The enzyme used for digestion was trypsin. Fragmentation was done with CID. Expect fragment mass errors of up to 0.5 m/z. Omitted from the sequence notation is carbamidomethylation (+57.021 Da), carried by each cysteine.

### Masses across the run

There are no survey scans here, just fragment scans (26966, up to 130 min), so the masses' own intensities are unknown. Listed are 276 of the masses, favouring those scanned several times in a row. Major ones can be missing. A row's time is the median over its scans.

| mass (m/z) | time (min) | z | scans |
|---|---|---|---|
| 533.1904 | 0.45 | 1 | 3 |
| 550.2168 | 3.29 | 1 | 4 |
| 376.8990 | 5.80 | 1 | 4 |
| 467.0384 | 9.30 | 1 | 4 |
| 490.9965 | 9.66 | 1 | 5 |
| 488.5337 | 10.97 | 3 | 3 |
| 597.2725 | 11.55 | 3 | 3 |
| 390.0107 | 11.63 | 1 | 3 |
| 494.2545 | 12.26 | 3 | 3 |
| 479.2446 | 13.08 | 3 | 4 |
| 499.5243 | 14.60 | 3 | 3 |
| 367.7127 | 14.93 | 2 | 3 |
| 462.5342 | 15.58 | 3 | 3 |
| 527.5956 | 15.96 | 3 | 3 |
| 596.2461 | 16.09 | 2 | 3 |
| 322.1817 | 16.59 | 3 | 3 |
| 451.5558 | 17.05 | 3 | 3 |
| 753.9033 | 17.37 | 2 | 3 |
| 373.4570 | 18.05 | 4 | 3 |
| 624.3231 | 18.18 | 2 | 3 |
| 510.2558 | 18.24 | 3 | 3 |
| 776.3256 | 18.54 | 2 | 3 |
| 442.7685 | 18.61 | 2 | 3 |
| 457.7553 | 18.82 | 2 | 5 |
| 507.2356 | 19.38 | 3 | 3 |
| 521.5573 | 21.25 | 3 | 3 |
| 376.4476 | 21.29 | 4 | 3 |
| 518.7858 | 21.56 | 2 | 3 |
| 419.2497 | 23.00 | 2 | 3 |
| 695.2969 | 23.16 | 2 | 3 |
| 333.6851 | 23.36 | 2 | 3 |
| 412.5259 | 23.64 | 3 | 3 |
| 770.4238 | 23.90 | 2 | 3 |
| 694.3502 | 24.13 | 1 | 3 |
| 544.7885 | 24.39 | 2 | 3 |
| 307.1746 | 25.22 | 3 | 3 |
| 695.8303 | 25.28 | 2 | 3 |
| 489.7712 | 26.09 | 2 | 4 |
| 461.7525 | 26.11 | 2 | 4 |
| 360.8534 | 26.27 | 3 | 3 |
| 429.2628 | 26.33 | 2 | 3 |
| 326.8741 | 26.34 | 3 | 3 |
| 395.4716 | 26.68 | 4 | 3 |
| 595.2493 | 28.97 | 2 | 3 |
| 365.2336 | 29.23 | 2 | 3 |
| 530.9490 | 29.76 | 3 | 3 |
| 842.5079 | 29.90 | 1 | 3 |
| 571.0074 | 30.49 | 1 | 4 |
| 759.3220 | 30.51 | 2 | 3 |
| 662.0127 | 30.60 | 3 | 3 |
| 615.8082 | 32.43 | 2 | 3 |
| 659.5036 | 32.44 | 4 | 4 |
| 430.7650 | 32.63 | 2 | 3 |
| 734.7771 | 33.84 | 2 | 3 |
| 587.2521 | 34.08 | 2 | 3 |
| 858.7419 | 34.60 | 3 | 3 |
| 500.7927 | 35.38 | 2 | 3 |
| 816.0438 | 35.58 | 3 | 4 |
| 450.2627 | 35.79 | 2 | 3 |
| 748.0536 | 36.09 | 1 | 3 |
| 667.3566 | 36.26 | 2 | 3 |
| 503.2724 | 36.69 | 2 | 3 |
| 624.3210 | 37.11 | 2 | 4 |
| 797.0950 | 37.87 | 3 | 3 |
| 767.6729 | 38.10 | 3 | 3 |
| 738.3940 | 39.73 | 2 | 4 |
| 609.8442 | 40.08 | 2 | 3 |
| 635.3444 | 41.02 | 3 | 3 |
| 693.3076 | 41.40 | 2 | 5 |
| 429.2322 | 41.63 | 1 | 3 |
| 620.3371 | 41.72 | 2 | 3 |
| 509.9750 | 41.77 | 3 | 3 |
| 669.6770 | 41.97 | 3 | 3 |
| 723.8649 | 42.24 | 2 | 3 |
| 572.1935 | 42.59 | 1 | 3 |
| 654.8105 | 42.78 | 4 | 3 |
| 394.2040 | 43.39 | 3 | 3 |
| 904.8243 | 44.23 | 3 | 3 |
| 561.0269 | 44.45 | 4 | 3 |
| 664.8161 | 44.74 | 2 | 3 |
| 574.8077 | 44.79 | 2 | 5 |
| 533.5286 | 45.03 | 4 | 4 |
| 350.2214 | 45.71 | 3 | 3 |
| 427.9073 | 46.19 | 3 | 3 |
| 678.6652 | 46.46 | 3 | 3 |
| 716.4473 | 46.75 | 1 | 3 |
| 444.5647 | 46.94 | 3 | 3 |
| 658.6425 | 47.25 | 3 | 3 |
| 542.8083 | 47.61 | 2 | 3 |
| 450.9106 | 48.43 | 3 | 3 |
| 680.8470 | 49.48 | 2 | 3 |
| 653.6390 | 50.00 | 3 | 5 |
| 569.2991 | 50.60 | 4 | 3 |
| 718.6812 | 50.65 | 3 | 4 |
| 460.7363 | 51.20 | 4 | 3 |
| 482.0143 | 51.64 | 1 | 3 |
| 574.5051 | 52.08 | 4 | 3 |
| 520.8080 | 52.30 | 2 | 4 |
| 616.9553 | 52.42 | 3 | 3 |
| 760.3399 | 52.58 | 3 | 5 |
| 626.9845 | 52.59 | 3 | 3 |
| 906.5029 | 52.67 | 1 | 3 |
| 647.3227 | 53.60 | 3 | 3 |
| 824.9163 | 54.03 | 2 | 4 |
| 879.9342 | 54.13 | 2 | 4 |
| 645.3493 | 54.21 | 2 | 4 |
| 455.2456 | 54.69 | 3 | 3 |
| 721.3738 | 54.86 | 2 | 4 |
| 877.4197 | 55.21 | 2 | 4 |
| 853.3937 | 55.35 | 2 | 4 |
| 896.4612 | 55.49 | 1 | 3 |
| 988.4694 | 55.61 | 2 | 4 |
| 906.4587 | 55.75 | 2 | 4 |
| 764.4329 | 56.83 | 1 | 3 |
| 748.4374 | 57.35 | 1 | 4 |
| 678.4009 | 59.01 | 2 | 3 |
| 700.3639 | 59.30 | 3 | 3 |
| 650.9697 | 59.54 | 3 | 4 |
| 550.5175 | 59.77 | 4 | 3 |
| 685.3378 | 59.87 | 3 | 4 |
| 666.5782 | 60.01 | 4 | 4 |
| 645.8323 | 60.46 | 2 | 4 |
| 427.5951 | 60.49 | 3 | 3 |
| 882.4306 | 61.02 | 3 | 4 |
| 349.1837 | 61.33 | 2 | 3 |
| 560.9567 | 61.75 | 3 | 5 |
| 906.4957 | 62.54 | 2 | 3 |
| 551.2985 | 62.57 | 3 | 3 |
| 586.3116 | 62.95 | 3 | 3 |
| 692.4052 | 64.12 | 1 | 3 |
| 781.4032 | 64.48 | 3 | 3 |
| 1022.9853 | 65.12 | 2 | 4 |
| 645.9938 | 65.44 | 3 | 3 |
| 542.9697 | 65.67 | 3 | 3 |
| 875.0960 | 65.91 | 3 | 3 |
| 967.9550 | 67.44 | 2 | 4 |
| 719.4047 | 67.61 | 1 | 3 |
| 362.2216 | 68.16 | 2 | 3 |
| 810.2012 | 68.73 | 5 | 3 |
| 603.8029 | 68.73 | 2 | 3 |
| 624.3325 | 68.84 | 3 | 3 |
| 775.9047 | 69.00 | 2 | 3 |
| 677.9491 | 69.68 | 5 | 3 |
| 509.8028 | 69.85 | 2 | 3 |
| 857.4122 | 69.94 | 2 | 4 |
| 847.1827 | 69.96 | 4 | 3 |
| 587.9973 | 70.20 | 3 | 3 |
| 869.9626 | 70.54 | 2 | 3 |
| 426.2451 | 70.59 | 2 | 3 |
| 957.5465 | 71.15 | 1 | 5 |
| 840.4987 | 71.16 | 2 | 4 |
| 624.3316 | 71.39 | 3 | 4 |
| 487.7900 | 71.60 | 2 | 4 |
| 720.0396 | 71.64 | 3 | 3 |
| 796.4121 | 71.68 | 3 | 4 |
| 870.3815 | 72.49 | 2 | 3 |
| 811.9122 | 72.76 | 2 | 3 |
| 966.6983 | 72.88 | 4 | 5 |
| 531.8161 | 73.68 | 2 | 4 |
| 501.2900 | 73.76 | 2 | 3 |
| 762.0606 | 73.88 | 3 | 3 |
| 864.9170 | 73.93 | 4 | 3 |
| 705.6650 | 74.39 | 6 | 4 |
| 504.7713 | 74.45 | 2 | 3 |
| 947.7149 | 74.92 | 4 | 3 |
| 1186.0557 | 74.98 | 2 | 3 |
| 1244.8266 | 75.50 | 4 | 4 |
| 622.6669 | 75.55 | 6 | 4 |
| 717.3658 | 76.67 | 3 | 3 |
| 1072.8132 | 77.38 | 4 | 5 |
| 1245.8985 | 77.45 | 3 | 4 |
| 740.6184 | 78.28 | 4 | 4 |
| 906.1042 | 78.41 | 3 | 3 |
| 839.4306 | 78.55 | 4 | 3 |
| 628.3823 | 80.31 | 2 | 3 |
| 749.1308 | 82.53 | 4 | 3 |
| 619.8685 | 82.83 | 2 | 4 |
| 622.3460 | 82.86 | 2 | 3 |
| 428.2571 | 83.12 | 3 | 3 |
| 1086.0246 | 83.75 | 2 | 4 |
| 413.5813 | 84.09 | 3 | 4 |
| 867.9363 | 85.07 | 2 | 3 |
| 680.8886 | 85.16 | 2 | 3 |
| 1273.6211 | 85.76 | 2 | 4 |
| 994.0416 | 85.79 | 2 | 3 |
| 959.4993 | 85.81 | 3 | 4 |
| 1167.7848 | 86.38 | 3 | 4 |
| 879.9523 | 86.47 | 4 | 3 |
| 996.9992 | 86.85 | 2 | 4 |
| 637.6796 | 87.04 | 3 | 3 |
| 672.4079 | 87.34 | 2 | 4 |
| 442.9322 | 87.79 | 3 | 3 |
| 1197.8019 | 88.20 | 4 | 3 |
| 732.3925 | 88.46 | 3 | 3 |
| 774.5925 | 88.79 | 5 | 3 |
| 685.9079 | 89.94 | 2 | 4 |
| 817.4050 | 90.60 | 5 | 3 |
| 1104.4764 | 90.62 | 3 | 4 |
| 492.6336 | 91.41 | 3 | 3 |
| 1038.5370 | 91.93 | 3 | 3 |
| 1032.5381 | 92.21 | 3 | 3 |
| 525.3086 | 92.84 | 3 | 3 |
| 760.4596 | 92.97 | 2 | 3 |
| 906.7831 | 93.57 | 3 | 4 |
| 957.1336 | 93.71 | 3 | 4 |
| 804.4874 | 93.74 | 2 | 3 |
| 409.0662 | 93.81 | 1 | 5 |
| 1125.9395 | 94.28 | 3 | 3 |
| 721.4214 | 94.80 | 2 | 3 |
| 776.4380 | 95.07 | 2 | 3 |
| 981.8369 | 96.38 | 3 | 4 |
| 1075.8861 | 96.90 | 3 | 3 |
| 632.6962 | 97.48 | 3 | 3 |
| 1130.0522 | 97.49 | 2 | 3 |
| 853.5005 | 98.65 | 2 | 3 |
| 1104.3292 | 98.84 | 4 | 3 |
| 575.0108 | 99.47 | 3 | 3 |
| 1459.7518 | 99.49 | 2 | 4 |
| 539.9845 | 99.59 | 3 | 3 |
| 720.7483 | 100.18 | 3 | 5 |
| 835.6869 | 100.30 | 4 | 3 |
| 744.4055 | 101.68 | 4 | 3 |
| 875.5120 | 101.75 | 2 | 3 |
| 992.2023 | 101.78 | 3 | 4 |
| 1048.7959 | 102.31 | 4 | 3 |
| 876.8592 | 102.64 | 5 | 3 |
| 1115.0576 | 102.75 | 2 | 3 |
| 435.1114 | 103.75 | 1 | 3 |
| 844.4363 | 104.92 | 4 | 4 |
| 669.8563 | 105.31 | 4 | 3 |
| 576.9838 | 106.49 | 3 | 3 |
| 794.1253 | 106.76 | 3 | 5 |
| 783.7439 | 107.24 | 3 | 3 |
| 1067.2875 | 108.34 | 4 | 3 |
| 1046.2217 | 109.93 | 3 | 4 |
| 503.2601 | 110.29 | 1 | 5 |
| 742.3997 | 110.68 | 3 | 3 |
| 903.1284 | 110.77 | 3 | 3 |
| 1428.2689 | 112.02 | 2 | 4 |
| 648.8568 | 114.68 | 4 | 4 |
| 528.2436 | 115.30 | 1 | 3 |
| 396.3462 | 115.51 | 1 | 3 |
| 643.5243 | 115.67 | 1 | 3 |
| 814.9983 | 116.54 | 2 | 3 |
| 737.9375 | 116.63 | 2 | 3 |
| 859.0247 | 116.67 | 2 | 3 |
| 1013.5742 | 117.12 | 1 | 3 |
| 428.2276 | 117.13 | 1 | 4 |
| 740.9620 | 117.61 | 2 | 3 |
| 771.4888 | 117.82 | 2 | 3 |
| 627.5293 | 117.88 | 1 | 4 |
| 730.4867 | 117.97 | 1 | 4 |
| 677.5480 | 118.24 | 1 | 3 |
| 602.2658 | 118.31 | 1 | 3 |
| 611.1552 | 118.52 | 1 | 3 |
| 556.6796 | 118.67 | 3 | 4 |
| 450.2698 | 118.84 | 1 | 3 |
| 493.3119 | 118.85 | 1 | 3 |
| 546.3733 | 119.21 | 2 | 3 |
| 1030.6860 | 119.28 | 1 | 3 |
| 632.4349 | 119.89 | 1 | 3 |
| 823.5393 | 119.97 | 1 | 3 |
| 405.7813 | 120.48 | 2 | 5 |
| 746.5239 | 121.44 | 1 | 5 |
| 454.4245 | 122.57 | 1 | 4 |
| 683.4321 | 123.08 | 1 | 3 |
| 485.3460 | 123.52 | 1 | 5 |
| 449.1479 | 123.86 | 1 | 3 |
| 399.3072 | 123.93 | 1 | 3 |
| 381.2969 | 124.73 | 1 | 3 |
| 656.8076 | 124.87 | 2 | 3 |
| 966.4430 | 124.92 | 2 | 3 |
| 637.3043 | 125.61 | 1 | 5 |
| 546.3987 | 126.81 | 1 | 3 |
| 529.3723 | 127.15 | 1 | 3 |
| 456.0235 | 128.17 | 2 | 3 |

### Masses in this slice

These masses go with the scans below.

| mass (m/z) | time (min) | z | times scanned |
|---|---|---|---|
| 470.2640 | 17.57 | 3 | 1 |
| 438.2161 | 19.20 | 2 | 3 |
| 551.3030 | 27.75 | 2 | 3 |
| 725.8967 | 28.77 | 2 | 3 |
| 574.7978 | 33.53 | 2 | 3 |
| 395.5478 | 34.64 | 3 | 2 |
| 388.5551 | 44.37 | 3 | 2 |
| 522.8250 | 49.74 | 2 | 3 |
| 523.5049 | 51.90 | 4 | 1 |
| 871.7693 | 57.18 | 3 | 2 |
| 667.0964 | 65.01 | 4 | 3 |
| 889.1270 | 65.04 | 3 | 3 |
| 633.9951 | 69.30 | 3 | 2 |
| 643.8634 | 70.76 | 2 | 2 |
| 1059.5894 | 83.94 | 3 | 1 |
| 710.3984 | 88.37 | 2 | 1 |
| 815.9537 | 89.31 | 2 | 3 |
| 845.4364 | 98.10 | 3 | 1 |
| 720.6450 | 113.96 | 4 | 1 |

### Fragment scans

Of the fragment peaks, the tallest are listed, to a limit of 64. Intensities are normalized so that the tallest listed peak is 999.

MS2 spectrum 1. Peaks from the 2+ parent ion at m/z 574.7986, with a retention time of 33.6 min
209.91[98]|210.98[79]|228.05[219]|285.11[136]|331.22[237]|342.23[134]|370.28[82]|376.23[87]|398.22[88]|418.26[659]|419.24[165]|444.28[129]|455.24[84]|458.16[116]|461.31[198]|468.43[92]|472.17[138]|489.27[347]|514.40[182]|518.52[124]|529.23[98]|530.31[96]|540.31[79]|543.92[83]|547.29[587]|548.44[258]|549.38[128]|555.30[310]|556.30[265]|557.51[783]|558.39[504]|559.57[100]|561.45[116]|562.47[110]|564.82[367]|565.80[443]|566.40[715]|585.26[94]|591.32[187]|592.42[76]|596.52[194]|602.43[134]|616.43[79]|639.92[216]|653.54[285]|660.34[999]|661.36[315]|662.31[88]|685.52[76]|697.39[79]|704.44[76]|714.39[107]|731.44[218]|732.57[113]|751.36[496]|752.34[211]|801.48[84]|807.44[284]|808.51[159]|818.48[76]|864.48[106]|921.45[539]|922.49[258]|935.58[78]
Assigned peaks: [(228.05, "b2+"), (331.22, "y3+"), (342.23, "b3+"), (418.26, "y4+"), (419.24, "y4+ isotope"), (461.31, "a4+ or y8++"), (472.17, "b4-NH3+"), (489.27, "b4+"), (518.52, "y9++"), (529.23, "y5-H2O+"), (547.29, "y5+"), (548.44, "y5+ isotope"), (565.80, "prec-H2O++"), (585.26, "b5-NH3+"), (602.43, "b5+"), (660.34, "y6+"), (661.36, "y6+ isotope"), (714.39, "b6-NH3+"), (731.44, "b6+"), (732.57, "b6+ isotope"), (801.48, "b7-NH3+"), (807.44, "y7+"), (808.51, "y7+ isotope"), (818.48, "b7+"), (921.45, "y8+"), (922.49, "y8+ isotope")]
Suggested sequence: LNNFIESPSK (prob. 99%)

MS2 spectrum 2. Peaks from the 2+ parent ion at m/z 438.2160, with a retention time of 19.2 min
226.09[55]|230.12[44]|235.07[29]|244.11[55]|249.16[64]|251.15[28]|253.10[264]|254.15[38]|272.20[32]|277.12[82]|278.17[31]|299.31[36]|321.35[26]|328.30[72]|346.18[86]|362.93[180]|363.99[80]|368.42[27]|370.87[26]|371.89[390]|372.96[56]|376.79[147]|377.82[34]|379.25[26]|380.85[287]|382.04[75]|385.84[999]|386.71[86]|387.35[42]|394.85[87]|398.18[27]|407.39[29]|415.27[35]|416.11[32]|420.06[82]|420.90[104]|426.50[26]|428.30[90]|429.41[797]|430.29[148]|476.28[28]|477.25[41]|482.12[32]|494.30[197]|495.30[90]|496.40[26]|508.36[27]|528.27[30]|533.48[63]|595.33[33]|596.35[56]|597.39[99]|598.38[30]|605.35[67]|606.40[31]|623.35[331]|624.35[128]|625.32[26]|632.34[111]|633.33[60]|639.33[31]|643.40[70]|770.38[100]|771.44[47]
Assigned peaks: [(226.09, "b2-H2O+"), (235.07, "y2-H2O+"), (244.11, "b2+"), (253.10, "y2+"), (371.89, "y6-H2O++"), (380.85, "y6++"), (385.84, "b6++"), (429.41, "prec-H2O++"), (476.28, "b4-H2O+"), (494.30, "b4+"), (495.30, "y4+"), (496.40, "y4+ isotope"), (595.33, "a5+"), (605.35, "b5-H2O+"), (606.40, "b5-H2O+ isotope"), (623.35, "b5+"), (624.35, "b5+ isotope"), (632.34, "y5+"), (633.33, "y5+ isotope"), (770.38, "b6+"), (771.44, "b6+ isotope")]
Suggested sequence: DKHLEFS (prob. 98%)

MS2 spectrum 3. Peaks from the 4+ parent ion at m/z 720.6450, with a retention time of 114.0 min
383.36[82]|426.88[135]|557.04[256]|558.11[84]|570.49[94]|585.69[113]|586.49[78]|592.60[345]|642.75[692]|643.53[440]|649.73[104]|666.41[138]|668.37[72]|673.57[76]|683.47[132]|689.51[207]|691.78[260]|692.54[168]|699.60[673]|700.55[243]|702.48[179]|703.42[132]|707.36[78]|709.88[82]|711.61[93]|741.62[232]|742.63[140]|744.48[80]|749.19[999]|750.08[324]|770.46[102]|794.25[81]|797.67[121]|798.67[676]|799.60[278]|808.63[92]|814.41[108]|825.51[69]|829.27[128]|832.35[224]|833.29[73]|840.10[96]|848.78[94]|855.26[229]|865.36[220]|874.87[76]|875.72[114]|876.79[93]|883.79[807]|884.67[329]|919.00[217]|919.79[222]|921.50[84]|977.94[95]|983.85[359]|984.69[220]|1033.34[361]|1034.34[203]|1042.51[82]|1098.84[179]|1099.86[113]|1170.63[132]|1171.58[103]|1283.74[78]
Assigned peaks: [(383.36, "y6++"), (426.88, "y7++"), (557.04, "y9++"), (570.49, "y15+++ or b6+"), (592.60, "y10++"), (642.75, "b13++ or y11++"), (666.41, "b7-NH3+"), (668.37, "y5+"), (691.78, "b14++"), (699.60, "y12++"), (741.62, "b15++"), (749.19, "y13++"), (798.67, "y14++"), (808.63, "y22+++"), (814.41, "b8+"), (832.35, "y23+++"), (848.78, "b17++"), (855.26, "y15++"), (865.36, "y24+++"), (883.79, "y16++"), (919.00, "y17++"), (983.85, "y18++"), (1033.34, "y19++"), (1042.51, "b10+"), (1098.84, "y20++"), (1170.63, "b12+"), (1171.58, "b12+ isotope"), (1283.74, "b13+")]
Suggested sequence: VGEVANLMVEAGLVVLTAFISPHRAER with an M+1 precursor (prob. 99%)

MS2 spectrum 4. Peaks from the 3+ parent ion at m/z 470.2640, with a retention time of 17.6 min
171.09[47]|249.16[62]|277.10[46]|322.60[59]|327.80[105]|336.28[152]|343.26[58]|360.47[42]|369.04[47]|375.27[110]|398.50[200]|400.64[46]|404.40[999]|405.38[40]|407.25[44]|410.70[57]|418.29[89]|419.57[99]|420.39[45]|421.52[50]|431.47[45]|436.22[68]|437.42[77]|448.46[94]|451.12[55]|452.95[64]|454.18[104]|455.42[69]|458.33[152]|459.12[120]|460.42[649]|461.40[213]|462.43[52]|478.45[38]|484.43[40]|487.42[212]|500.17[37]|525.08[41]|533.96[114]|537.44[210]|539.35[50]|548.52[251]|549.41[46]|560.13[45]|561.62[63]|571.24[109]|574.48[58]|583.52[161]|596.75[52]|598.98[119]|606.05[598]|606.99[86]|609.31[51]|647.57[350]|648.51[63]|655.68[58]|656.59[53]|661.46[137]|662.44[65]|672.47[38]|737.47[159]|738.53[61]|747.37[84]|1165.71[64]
Assigned peaks: [(327.80, "y6-H2O++"), (336.28, "b3+"), (343.26, "y3+"), (404.40, "y11+++"), (407.25, "b4+"), (419.57, "b8++"), (454.18, "y4-H2O+"), (458.33, "y8++"), (460.42, "b9-H2O++"), (533.96, "b10++"), (537.44, "y10++"), (571.24, "y5+"), (583.52, "b11++"), (606.05, "y11++"), (609.31, "b6+"), (647.57, "b12++"), (655.68, "y12++"), (672.47, "y6+"), (737.47, "b7+"), (738.53, "b7+ isotope"), (1165.71, "b11+")]
Suggested sequence: VVHASDKTVEVKP (prob. 99%)

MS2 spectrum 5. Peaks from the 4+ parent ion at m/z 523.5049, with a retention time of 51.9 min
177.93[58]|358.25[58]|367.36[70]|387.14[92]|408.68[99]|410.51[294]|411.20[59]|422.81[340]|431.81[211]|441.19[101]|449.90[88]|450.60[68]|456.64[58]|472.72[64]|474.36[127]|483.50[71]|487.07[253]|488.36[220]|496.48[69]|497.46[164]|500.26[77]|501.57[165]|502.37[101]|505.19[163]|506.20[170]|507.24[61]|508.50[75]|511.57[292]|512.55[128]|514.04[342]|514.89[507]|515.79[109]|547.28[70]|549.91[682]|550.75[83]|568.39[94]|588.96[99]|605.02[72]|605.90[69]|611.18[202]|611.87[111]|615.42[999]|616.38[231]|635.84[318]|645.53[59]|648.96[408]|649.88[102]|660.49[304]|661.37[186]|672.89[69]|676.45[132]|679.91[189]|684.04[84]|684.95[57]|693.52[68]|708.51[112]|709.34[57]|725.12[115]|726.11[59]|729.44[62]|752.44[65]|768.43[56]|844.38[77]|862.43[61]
Assigned peaks: [(387.14, "y3-NH3+"), (431.81, "b8++"), (449.90, "y7++"), (474.36, "b4+"), (488.36, "b9-H2O++"), (497.46, "b9++"), (549.91, "y9++"), (615.42, "y10++"), (648.96, "b17+++"), (676.45, "b6+"), (679.91, "y11++"), (708.51, "y12++"), (862.43, "b8+")]
Suggested sequence: ARFVDSGEMAESFPYRTK (prob. 99%)

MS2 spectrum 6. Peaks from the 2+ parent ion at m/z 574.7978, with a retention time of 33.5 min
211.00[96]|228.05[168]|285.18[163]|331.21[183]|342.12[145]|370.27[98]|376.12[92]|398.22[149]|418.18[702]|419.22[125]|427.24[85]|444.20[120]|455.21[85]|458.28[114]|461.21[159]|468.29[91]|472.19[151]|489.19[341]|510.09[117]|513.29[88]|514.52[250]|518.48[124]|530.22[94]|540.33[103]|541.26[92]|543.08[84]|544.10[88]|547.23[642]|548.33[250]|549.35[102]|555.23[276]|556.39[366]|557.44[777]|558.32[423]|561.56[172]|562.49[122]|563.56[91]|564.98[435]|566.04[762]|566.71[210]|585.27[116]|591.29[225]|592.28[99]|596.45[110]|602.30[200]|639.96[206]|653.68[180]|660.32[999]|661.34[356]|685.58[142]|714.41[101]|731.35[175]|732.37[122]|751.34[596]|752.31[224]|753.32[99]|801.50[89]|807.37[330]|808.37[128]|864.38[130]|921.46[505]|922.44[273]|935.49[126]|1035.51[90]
The same precursor as scan 1 and at about the same time. Shared peaks include scan 1's b6+, y3+, y4+, y5+, y6+, y7+, y8+ and y9++.
Assigned peaks: [(211.00, "b2-NH3+"), (228.05, "b2+"), (331.21, "y3+"), (342.12, "b3+"), (418.18, "y4+"), (419.22, "y4+ isotope"), (461.21, "a4+ or y8++"), (472.19, "b4-NH3+"), (489.19, "b4+"), (518.48, "y9++"), (530.22, "y5-NH3+"), (547.23, "y5+"), (548.33, "y5+ isotope"), (566.04, "prec-H2O++"), (585.27, "b5-NH3+"), (602.30, "b5+"), (660.32, "y6+"), (661.34, "y6+ isotope"), (714.41, "b6-NH3+"), (731.35, "b6+"), (807.37, "y7+"), (808.37, "y7+ isotope"), (921.46, "y8+"), (922.44, "y8+ isotope"), (1035.51, "y9+")]
Suggested sequence: LNNFIESPSK (prob. 99%)

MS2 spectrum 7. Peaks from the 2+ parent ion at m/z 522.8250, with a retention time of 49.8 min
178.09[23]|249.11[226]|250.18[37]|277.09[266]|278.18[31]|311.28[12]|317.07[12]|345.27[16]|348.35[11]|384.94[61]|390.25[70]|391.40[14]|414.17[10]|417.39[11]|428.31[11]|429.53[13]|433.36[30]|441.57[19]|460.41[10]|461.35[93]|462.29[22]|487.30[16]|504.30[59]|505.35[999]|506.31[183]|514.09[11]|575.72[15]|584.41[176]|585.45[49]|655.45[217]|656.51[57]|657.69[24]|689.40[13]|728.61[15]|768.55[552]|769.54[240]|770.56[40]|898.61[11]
Assigned peaks: [(249.11, "a2+"), (277.09, "b2+"), (384.94, "y7++"), (390.25, "b3+"), (391.40, "b3+ isotope"), (433.36, "a4+"), (461.35, "b4+"), (462.29, "b4+ isotope"), (584.41, "y5+"), (585.45, "y5+ isotope"), (655.45, "y6+"), (656.51, "y6+ isotope"), (768.55, "y7+"), (769.54, "y7+ isotope"), (898.61, "b8+")]
Suggested sequence: YILAPK(+42.01)GLK (prob. 99%)

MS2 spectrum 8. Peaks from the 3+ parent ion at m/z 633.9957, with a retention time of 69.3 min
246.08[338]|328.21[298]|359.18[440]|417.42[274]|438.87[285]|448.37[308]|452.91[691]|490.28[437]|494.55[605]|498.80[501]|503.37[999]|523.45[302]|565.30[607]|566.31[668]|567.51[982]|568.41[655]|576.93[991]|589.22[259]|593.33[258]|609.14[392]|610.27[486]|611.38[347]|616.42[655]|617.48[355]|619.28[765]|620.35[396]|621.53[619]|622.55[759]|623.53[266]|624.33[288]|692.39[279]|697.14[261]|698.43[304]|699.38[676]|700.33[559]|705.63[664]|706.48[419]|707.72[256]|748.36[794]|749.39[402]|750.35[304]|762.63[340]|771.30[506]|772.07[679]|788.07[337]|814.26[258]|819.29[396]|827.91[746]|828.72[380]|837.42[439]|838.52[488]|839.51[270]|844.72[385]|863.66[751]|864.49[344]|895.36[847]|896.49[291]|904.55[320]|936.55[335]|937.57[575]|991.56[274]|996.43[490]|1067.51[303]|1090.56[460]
Assigned peaks: [(246.08, "y2+"), (359.18, "y3+"), (417.42, "b8++"), (452.91, "b9++"), (490.28, "y4+"), (498.80, "y8++"), (503.37, "b10++"), (576.93, "b11++"), (589.22, "y10-H2O++"), (619.28, "y5+"), (620.35, "y5+ isotope"), (697.14, "b13-H2O++ or b13-NH3++"), (748.36, "y6+"), (749.39, "y6+ isotope"), (771.30, "b14++"), (827.91, "b15++"), (863.66, "b16++"), (895.36, "y7+"), (896.49, "y7+ isotope"), (904.55, "b9+"), (996.43, "y8+"), (1067.51, "y9+")]
Suggested sequence: GHIGGIK(+42.01)QATFEEMIAR (prob. 99%)

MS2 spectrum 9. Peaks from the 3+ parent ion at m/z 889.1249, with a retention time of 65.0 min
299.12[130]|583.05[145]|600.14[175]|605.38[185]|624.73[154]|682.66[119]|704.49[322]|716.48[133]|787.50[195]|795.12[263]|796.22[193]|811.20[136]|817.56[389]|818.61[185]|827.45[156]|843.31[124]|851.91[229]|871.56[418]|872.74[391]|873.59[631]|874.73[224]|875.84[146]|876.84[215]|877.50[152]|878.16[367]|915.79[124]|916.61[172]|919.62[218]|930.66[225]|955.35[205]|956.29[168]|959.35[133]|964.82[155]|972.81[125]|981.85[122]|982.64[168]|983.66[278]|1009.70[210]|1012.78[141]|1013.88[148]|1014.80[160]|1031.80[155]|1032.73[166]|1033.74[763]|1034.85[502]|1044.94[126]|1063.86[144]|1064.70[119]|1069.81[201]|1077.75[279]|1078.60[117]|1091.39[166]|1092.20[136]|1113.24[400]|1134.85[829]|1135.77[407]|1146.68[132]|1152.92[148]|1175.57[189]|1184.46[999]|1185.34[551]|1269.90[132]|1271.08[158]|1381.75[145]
Assigned peaks: [(299.12, "b2+"), (605.38, "y5+"), (704.49, "y6+"), (795.12, "y14++"), (817.56, "y7+"), (818.61, "y7+ isotope"), (827.45, "b8+"), (851.91, "y15++"), (972.81, "b18-H2O++"), (981.85, "b18++"), (1032.73, "y9+"), (1033.74, "y19++"), (1077.75, "b10+"), (1078.60, "b10+ isotope"), (1091.39, "y20++"), (1134.85, "y21++"), (1146.68, "y10+"), (1184.46, "y22++")]
Suggested sequence: K(+42.01)QVSDGVAHIHASFNNTIVTITDR (prob. 95%)

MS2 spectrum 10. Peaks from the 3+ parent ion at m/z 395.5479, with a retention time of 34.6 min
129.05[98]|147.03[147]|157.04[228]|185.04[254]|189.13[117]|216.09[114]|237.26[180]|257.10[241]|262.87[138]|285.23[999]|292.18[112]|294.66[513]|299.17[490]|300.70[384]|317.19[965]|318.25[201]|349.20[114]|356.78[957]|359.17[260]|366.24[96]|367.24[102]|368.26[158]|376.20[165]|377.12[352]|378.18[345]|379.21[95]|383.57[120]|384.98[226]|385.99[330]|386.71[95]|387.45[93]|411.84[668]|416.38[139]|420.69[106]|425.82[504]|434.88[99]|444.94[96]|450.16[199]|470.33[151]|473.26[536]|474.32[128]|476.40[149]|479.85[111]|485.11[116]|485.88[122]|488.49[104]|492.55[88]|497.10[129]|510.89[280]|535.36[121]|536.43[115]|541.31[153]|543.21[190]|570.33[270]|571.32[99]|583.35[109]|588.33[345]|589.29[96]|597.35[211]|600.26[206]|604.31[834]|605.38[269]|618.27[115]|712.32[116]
Assigned peaks: [(147.03, "y1+"), (216.09, "b2+"), (294.66, "y5++"), (299.17, "b5++ or y2-H2O+"), (317.19, "y2+"), (356.78, "b6++"), (368.26, "y6++"), (416.38, "y3+"), (425.82, "b8-H2O++"), (434.88, "b8++"), (450.16, "b4+"), (473.26, "y4+"), (474.32, "y4+ isotope"), (588.33, "y5+"), (589.29, "y5+ isotope"), (597.35, "b5+"), (712.32, "b6+")]
Suggested sequence: SKSFFDGVK(+42.01)K (prob. 98%)

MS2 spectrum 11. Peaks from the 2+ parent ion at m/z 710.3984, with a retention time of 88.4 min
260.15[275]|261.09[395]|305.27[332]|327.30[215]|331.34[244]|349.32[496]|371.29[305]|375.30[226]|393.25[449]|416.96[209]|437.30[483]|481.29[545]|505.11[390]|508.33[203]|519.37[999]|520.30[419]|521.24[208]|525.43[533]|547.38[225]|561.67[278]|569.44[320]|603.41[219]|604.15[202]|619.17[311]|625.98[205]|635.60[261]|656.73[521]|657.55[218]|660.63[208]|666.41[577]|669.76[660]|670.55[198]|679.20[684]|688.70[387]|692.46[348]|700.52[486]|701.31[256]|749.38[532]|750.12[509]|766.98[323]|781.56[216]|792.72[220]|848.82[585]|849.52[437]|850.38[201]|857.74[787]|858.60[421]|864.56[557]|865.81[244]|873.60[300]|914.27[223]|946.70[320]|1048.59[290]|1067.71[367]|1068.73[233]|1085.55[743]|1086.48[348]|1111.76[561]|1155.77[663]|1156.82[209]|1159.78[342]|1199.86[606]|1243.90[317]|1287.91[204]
Assigned peaks: nothing assigned
Suggested sequence: unidentified

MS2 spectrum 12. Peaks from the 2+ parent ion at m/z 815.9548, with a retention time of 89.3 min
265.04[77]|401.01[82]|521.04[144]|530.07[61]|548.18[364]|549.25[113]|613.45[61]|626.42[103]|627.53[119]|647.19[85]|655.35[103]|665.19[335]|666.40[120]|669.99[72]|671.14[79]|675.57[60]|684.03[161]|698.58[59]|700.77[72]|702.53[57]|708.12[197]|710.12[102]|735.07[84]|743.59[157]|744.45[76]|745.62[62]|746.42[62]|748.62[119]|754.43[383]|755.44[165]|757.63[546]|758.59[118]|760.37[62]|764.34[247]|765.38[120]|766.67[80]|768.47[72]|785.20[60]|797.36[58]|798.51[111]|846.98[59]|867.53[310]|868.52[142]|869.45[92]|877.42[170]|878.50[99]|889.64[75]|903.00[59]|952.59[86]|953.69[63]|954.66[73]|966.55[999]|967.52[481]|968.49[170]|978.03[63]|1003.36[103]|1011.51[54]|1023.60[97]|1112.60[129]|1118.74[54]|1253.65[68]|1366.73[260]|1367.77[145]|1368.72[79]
Assigned peaks: [(265.04, "y2+"), (626.42, "b6+"), (627.53, "b12++"), (647.19, "y6-H2O+"), (665.19, "y6+"), (684.03, "b13++"), (710.12, "y13++"), (746.42, "y7-H2O+"), (754.43, "b7+"), (755.44, "b7+ isotope"), (757.63, "b14++ or y14-H2O++"), (764.34, "y7+"), (765.38, "y7+ isotope"), (867.53, "b8+"), (868.52, "b8+ isotope"), (877.42, "y8+"), (878.50, "y8+ isotope"), (966.55, "b9+"), (967.52, "b9+ isotope"), (1023.60, "b10+"), (1253.65, "b12+"), (1366.73, "b13+"), (1367.77, "b13+ isotope")]
Suggested sequence: VLGDKIQLVGDDLFV (prob. 99%)

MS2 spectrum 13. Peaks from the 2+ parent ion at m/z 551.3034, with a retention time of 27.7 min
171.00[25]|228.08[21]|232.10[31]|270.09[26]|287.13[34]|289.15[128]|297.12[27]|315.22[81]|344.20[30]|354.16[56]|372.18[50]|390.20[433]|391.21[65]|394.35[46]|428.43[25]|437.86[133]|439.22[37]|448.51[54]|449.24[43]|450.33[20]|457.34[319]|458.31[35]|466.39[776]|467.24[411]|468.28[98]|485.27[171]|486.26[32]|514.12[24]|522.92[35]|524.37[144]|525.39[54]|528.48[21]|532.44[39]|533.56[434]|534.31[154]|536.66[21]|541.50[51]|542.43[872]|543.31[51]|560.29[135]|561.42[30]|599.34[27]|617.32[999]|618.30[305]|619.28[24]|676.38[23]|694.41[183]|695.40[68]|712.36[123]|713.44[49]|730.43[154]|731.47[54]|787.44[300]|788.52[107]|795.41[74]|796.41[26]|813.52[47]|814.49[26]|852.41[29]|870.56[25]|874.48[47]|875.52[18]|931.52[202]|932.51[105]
Assigned peaks: [(228.08, "b3+"), (232.10, "y2+"), (287.13, "a4+"), (289.15, "y3+"), (297.12, "b4-H2O+"), (315.22, "b4+"), (344.20, "a5+"), (354.16, "b5-H2O+"), (390.20, "y4+"), (391.21, "y4+ isotope"), (437.86, "y9++"), (466.39, "y10++"), (485.27, "b6+"), (486.26, "b6+ isotope"), (524.37, "b7-H2O+"), (525.39, "b7-H2O+ isotope"), (542.43, "prec-H2O++"), (560.29, "y5+"), (561.42, "y5+ isotope"), (599.34, "y6-H2O+"), (617.32, "y6+"), (618.30, "y6+ isotope"), (694.41, "b8-H2O+"), (712.36, "b8+"), (730.43, "y7+"), (731.47, "y7+ isotope"), (787.44, "y8+"), (788.52, "y8+ isotope"), (795.41, "b9-H2O+"), (813.52, "b9+"), (814.49, "b9+ isotope"), (852.41, "b10-H2O+"), (870.56, "b10+"), (874.48, "y9+"), (875.52, "y9+ isotope"), (931.52, "y10+"), (932.51, "y10+ isotope")]
Suggested sequence: GIGSGLGK(+42.01)TGGR (prob. 99%)

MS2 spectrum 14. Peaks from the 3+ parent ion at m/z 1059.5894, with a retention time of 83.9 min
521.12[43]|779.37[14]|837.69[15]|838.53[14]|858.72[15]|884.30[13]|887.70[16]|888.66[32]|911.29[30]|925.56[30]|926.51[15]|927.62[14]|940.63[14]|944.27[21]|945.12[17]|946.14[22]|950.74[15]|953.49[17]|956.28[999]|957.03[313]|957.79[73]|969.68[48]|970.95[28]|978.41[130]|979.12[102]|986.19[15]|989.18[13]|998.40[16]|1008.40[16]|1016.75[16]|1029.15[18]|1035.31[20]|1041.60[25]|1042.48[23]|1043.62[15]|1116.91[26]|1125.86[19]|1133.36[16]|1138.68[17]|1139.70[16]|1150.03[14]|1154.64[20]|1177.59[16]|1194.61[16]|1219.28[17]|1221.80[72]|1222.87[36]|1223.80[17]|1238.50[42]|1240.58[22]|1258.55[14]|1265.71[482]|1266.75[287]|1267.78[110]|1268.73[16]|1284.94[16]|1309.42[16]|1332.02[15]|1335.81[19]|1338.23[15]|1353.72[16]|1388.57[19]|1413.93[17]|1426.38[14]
Assigned peaks: nothing assigned
Suggested sequence: no confident match

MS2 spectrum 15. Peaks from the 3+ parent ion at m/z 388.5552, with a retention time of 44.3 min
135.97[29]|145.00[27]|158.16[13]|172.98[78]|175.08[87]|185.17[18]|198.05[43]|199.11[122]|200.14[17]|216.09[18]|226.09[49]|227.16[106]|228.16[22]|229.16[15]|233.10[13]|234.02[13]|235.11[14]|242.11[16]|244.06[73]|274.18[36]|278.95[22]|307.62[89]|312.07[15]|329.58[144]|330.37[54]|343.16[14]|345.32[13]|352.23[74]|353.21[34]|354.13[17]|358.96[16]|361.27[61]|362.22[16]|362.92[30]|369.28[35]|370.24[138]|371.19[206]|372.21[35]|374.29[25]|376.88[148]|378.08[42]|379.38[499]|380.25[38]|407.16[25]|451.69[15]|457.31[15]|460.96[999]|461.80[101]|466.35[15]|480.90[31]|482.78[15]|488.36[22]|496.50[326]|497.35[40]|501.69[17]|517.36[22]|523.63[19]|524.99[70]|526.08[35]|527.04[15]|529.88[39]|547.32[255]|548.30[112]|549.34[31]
Assigned peaks: [(135.97, "immonium Y"), (172.98, "b2+"), (175.08, "y1+"), (226.09, "b3-H2O+"), (244.06, "b3+"), (307.62, "y7+++"), (329.58, "y5++"), (370.24, "y6-H2O++"), (379.38, "y6++"), (407.16, "b4+"), (460.96, "y7++"), (496.50, "y8++")]
Suggested sequence: DGAYVTLRLR (prob. 99%)

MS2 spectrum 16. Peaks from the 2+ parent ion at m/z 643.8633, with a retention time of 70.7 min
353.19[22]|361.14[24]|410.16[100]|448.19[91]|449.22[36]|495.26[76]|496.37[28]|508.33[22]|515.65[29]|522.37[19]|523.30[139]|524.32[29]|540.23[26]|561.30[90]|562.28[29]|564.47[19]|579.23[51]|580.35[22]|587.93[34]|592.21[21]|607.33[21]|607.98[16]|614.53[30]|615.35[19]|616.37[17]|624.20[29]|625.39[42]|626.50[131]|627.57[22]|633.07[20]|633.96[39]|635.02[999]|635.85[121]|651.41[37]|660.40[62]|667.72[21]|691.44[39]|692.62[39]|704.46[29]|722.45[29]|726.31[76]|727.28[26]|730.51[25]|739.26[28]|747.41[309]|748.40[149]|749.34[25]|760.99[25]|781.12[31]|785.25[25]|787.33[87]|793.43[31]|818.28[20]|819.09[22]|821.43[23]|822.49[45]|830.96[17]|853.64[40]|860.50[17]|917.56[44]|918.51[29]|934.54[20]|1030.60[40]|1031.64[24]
Assigned peaks: [(353.19, "b3-NH3+"), (361.14, "y2+"), (410.16, "b4-NH3+"), (448.19, "y3+"), (449.22, "y3+ isotope"), (522.37, "b5-H2O+"), (523.30, "b5-NH3+"), (524.32, "b5-NH3+ isotope"), (540.23, "b5+"), (561.30, "y4+"), (562.28, "y4+ isotope"), (635.02, "prec-H2O++"), (660.40, "y5+"), (747.41, "y6+"), (748.40, "y6+ isotope"), (821.43, "b8-H2O+"), (822.49, "b8-NH3+"), (917.56, "y8+"), (918.51, "y8+ isotope"), (1030.60, "y9+"), (1031.64, "y9+ isotope")]
Suggested sequence: QQLGISVLSWR (prob. 99%)

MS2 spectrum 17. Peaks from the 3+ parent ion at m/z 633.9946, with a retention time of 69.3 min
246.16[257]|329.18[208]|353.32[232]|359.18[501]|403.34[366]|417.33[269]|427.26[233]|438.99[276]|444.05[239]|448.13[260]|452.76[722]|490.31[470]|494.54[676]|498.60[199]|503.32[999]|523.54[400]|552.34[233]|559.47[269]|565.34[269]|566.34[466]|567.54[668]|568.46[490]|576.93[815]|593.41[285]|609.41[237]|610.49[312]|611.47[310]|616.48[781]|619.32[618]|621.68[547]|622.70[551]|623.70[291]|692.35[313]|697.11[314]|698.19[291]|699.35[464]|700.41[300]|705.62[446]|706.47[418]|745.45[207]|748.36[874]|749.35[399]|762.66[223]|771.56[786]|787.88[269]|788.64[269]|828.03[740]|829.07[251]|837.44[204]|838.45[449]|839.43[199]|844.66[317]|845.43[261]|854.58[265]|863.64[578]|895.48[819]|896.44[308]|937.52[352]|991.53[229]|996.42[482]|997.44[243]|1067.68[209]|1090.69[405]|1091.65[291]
Same precursor as scan 8 and at about the same time. The peaks in common include scan 8's y2+, y3+, y4+, y5+, y6+, y7+, y8+ and y8++.
Assigned peaks: [(246.16, "y2+"), (353.32, "b7++"), (359.18, "y3+"), (417.33, "b8++"), (448.13, "y7++"), (452.76, "b9++"), (490.31, "y4+"), (498.60, "y8++"), (503.32, "b10++"), (552.34, "b15+++"), (576.93, "b11++"), (619.32, "y5+"), (748.36, "y6+"), (749.35, "y6+ isotope"), (771.56, "b14++"), (787.88, "y14-H2O++"), (828.03, "b15++"), (854.58, "b16-H2O++"), (863.64, "b16++"), (895.48, "y7+"), (896.44, "y7+ isotope"), (996.42, "y8+"), (997.44, "y8+ isotope")]
Suggested sequence: GHIGGIK(+42.01)QATFEEMIAR (prob. 99%)

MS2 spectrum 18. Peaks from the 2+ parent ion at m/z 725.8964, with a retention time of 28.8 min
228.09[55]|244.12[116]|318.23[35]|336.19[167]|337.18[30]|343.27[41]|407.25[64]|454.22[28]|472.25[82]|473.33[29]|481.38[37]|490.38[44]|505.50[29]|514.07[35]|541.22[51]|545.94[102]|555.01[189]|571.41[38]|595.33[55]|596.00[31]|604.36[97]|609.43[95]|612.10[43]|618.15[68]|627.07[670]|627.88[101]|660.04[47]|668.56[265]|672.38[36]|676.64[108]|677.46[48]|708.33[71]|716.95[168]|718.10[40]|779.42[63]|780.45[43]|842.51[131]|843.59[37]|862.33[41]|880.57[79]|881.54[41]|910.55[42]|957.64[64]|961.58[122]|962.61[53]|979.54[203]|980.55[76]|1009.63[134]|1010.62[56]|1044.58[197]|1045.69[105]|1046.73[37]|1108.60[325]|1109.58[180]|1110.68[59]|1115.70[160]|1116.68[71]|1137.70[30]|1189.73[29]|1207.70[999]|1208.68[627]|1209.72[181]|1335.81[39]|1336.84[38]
Against scan 4, the neutral mass is about 42.01 Da heavier. Recurring here: scan 4's b3+, b4+, b6+, y3+, y5+ and y6+. Moved by the same mass, divided by the ion's charge: scan 4's b7+ to 779.42, b10++ to 555.01, b11+ to 1207.70, b11++ to 604.36, b12++ to 668.56.
Assigned peaks: [(244.12, "y2+"), (318.23, "b3-H2O+"), (336.19, "b3+"), (343.27, "y3+"), (407.25, "b4+"), (454.22, "y4-H2O+"), (472.25, "y4+"), (473.33, "y4+ isotope"), (545.94, "b10-H2O++"), (555.01, "b10++"), (571.41, "y5+"), (604.36, "b11++"), (609.43, "b6+"), (627.07, "y11++"), (668.56, "b12++"), (672.38, "y6+"), (676.64, "y12++"), (716.95, "prec-H2O++"), (779.42, "b7+"), (842.51, "y7+"), (843.59, "y7+ isotope"), (880.57, "b8+"), (881.54, "b8+ isotope"), (957.64, "y8+"), (961.58, "b9-H2O+"), (979.54, "b9+"), (980.55, "b9+ isotope"), (1044.58, "y9+"), (1045.69, "y9+ isotope"), (1108.60, "b10+"), (1109.58, "b10+ isotope"), (1115.70, "y10+"), (1116.68, "y10+ isotope"), (1189.73, "b11-H2O+"), (1207.70, "b11+"), (1208.68, "b11+ isotope"), (1335.81, "b12+"), (1336.84, "b12+ isotope")]
Suggested sequence: VVHASDK(+42.01)TVEVKP (prob. 99%)

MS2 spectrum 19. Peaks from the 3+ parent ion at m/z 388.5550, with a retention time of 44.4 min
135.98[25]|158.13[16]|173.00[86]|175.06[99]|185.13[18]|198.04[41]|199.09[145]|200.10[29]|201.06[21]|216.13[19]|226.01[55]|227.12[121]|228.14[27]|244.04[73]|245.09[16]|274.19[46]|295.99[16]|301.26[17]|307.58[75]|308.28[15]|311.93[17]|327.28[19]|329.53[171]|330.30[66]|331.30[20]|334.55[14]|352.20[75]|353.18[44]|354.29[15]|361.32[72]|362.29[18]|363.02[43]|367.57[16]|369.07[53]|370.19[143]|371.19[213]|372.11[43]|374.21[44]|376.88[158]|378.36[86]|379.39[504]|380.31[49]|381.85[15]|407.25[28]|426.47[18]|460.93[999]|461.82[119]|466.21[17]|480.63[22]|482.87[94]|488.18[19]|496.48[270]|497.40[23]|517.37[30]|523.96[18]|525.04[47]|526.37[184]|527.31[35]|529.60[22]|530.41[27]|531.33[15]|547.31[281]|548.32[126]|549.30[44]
Same precursor as scan 15 and at about the same time. The peaks in common include scan 15's b2+, b3+, b4+, y1+, y5++, y6++, y7++ and y8++.
Assigned peaks: [(135.98, "immonium Y"), (173.00, "b2+"), (175.06, "y1+"), (226.01, "b3-H2O+"), (244.04, "b3+"), (329.53, "y5++"), (379.39, "y6++"), (407.25, "b4+"), (460.93, "y7++"), (496.48, "y8++")]
Suggested sequence: DGAYVTLRLR (prob. 99%)

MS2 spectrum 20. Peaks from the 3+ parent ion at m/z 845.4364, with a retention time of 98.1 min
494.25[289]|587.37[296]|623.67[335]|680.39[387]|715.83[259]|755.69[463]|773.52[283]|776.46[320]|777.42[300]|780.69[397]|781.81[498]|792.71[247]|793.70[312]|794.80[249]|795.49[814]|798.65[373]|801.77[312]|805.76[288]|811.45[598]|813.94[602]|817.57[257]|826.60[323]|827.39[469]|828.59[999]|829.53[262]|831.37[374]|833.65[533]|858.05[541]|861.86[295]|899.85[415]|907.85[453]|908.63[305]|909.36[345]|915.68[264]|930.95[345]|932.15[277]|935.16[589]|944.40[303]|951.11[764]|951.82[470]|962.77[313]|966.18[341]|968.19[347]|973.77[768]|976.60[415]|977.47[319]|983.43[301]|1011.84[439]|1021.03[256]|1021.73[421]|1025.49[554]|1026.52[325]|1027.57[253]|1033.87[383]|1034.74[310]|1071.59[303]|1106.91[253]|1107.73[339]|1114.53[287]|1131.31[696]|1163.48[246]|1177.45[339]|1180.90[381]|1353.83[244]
Assigned peaks: [(494.25, "y4+"), (680.39, "y6+"), (755.69, "y14++"), (795.49, "y7+"), (813.94, "b16++"), (861.86, "b17-H2O++ or b17-NH3++"), (976.60, "y18++"), (1021.03, "b20++"), (1025.49, "b10+"), (1026.52, "b10+ isotope"), (1071.59, "b21++"), (1106.91, "b22++"), (1163.48, "y11-H2O+"), (1180.90, "b23++"), (1353.83, "b13+")]
Suggested sequence: GLALLDEELAKLSGDTLDGETAFR (prob. 99%)

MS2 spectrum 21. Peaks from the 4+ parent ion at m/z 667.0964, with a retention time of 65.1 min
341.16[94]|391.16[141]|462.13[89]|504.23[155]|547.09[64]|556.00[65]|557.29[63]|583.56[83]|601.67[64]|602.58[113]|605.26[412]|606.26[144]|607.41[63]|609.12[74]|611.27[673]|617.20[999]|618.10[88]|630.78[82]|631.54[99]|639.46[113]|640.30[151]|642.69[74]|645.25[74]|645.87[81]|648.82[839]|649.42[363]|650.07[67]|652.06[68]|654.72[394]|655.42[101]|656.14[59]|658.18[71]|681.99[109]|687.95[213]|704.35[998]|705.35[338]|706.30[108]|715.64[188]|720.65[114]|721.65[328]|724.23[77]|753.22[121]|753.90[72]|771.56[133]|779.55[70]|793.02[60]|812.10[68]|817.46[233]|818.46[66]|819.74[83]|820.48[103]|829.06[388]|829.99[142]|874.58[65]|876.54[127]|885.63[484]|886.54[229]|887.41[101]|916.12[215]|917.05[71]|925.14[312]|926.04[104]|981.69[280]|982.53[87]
Same neutral mass as scan 9, in a different charge state and at about the same time. Shared peaks include that scan's b18++, y5+, y6+ and y7+.
Assigned peaks: [(391.16, "y3+"), (504.23, "y4+"), (583.56, "b16+++"), (605.26, "y5+"), (606.26, "y5+ isotope"), (617.20, "b17+++"), (640.30, "b6-NH3+"), (654.72, "b18+++"), (687.95, "b19+++"), (704.35, "y6+"), (705.35, "y6+ isotope"), (721.65, "b20+++"), (817.46, "y7+"), (818.46, "y7+ isotope"), (874.58, "b16++"), (916.12, "b17-H2O++"), (925.14, "b17++"), (981.69, "b18++")]
Suggested sequence: K(+42.01)QVSDGVAHIHASFNNTIVTITDR (prob. 85%); alternatively (+42.01)-KQVSDGVAHIHASFNNTIVTITDR (prob. 5%)

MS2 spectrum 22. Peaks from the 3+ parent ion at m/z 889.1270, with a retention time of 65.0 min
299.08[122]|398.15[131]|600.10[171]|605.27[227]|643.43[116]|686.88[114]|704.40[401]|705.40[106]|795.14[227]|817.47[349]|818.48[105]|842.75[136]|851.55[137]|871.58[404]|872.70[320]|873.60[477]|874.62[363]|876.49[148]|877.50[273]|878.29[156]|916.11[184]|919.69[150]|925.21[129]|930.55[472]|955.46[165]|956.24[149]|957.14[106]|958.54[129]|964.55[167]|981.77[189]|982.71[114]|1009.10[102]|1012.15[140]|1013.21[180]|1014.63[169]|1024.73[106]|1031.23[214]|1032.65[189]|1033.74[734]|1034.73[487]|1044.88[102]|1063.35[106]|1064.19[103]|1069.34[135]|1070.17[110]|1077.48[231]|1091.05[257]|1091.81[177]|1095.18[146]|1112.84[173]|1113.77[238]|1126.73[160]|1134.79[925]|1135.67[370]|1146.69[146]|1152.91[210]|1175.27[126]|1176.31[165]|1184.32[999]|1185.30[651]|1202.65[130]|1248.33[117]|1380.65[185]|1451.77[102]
Same neutral mass as scan 21, in a different charge state and at about the same time. Recurring here: that scan's b17++, b18++, y5+, y6+ and y7+.
Assigned peaks: [(299.08, "b2+"), (398.15, "b3+"), (605.27, "y5+"), (643.43, "b12++"), (686.88, "b13++"), (704.40, "y6+"), (705.40, "y6+ isotope"), (795.14, "y14++"), (817.47, "y7+"), (818.48, "y7+ isotope"), (851.55, "y15++"), (916.11, "b17-H2O++"), (925.21, "b17++"), (955.46, "y17++"), (964.55, "b9+"), (981.77, "b18++"), (1031.23, "b19++"), (1032.65, "y9+"), (1033.74, "y19++"), (1077.48, "b10+"), (1091.05, "y20++"), (1134.79, "y21++"), (1146.69, "y10+"), (1184.32, "y22++"), (1248.33, "y23++"), (1380.65, "y12+"), (1451.77, "y13+")]
Suggested sequence: K(+42.01)QVSDGVAHIHASFNNTIVTITDR (prob. 95%)

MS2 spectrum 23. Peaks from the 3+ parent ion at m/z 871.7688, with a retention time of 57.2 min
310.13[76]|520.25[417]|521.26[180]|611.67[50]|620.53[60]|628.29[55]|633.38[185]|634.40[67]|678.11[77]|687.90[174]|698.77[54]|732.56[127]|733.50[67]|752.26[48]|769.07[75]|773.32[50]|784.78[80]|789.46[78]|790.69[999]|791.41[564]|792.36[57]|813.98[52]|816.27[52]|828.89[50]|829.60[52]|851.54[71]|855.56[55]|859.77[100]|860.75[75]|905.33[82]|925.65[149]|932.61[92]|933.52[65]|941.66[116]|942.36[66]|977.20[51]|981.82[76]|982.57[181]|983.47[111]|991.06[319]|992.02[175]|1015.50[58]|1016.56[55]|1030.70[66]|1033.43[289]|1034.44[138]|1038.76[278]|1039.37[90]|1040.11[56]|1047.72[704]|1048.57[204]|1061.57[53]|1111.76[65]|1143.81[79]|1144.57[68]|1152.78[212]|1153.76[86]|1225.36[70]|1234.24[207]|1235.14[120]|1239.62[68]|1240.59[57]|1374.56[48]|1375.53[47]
Assigned peaks: [(310.13, "y2+"), (520.25, "y4+"), (521.26, "y4+ isotope"), (620.53, "y10++"), (633.38, "y5+"), (634.40, "y5+ isotope"), (687.90, "b12++"), (732.56, "y6+"), (733.50, "y6+ isotope"), (752.26, "b13++"), (773.32, "b6-H2O+"), (790.69, "y20+++ or y13++"), (816.27, "b14++"), (851.54, "y7-H2O+"), (905.33, "b8+"), (932.61, "b16-H2O++"), (941.66, "b16++"), (982.57, "y8+"), (983.47, "y8+ isotope"), (991.06, "b17++"), (1015.50, "b9-H2O+"), (1033.43, "b9+"), (1034.44, "b9+ isotope"), (1047.72, "b18++"), (1152.78, "b20++"), (1234.24, "b21++"), (1239.62, "y10+"), (1240.59, "y10+ isotope"), (1374.56, "b12+"), (1375.53, "b12+ isotope")]
Suggested sequence: EDNREFGGKPEDEQLHVLPLYK (prob. 99%)

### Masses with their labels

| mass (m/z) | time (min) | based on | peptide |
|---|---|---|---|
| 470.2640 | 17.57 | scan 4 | VVHASDKTVEVKP |
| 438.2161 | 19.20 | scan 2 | DKHLEFS |
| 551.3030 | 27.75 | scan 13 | GIGSGLGK(+42.01)TGGR |
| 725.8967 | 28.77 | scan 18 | VVHASDK(+42.01)TVEVKP |
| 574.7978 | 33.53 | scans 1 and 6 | LNNFIESPSK |
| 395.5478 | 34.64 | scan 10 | SKSFFDGVK(+42.01)K |
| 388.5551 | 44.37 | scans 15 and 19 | DGAYVTLRLR |
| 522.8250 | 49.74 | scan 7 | YILAPK(+42.01)GLK |
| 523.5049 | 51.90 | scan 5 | ARFVDSGEMAESFPYRTK |
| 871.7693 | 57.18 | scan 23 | EDNREFGGKPEDEQLHVLPLYK |
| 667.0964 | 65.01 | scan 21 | K(+42.01)QVSDGVAHIHASFNNTIVTITDR (site uncertain) |
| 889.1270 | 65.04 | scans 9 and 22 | K(+42.01)QVSDGVAHIHASFNNTIVTITDR |
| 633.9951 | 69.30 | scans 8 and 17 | GHIGGIK(+42.01)QATFEEMIAR |
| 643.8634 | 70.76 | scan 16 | QQLGISVLSWR |
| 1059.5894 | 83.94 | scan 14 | not assigned |
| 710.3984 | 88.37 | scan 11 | not assigned |
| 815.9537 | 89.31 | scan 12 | VLGDKIQLVGDDLFV |
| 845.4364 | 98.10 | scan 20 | GLALLDEELAKLSGDTLDGETAFR |
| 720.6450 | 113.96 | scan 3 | VGEVANLMVEAGLVVLTAFISPHRAER with an M+1 precursor |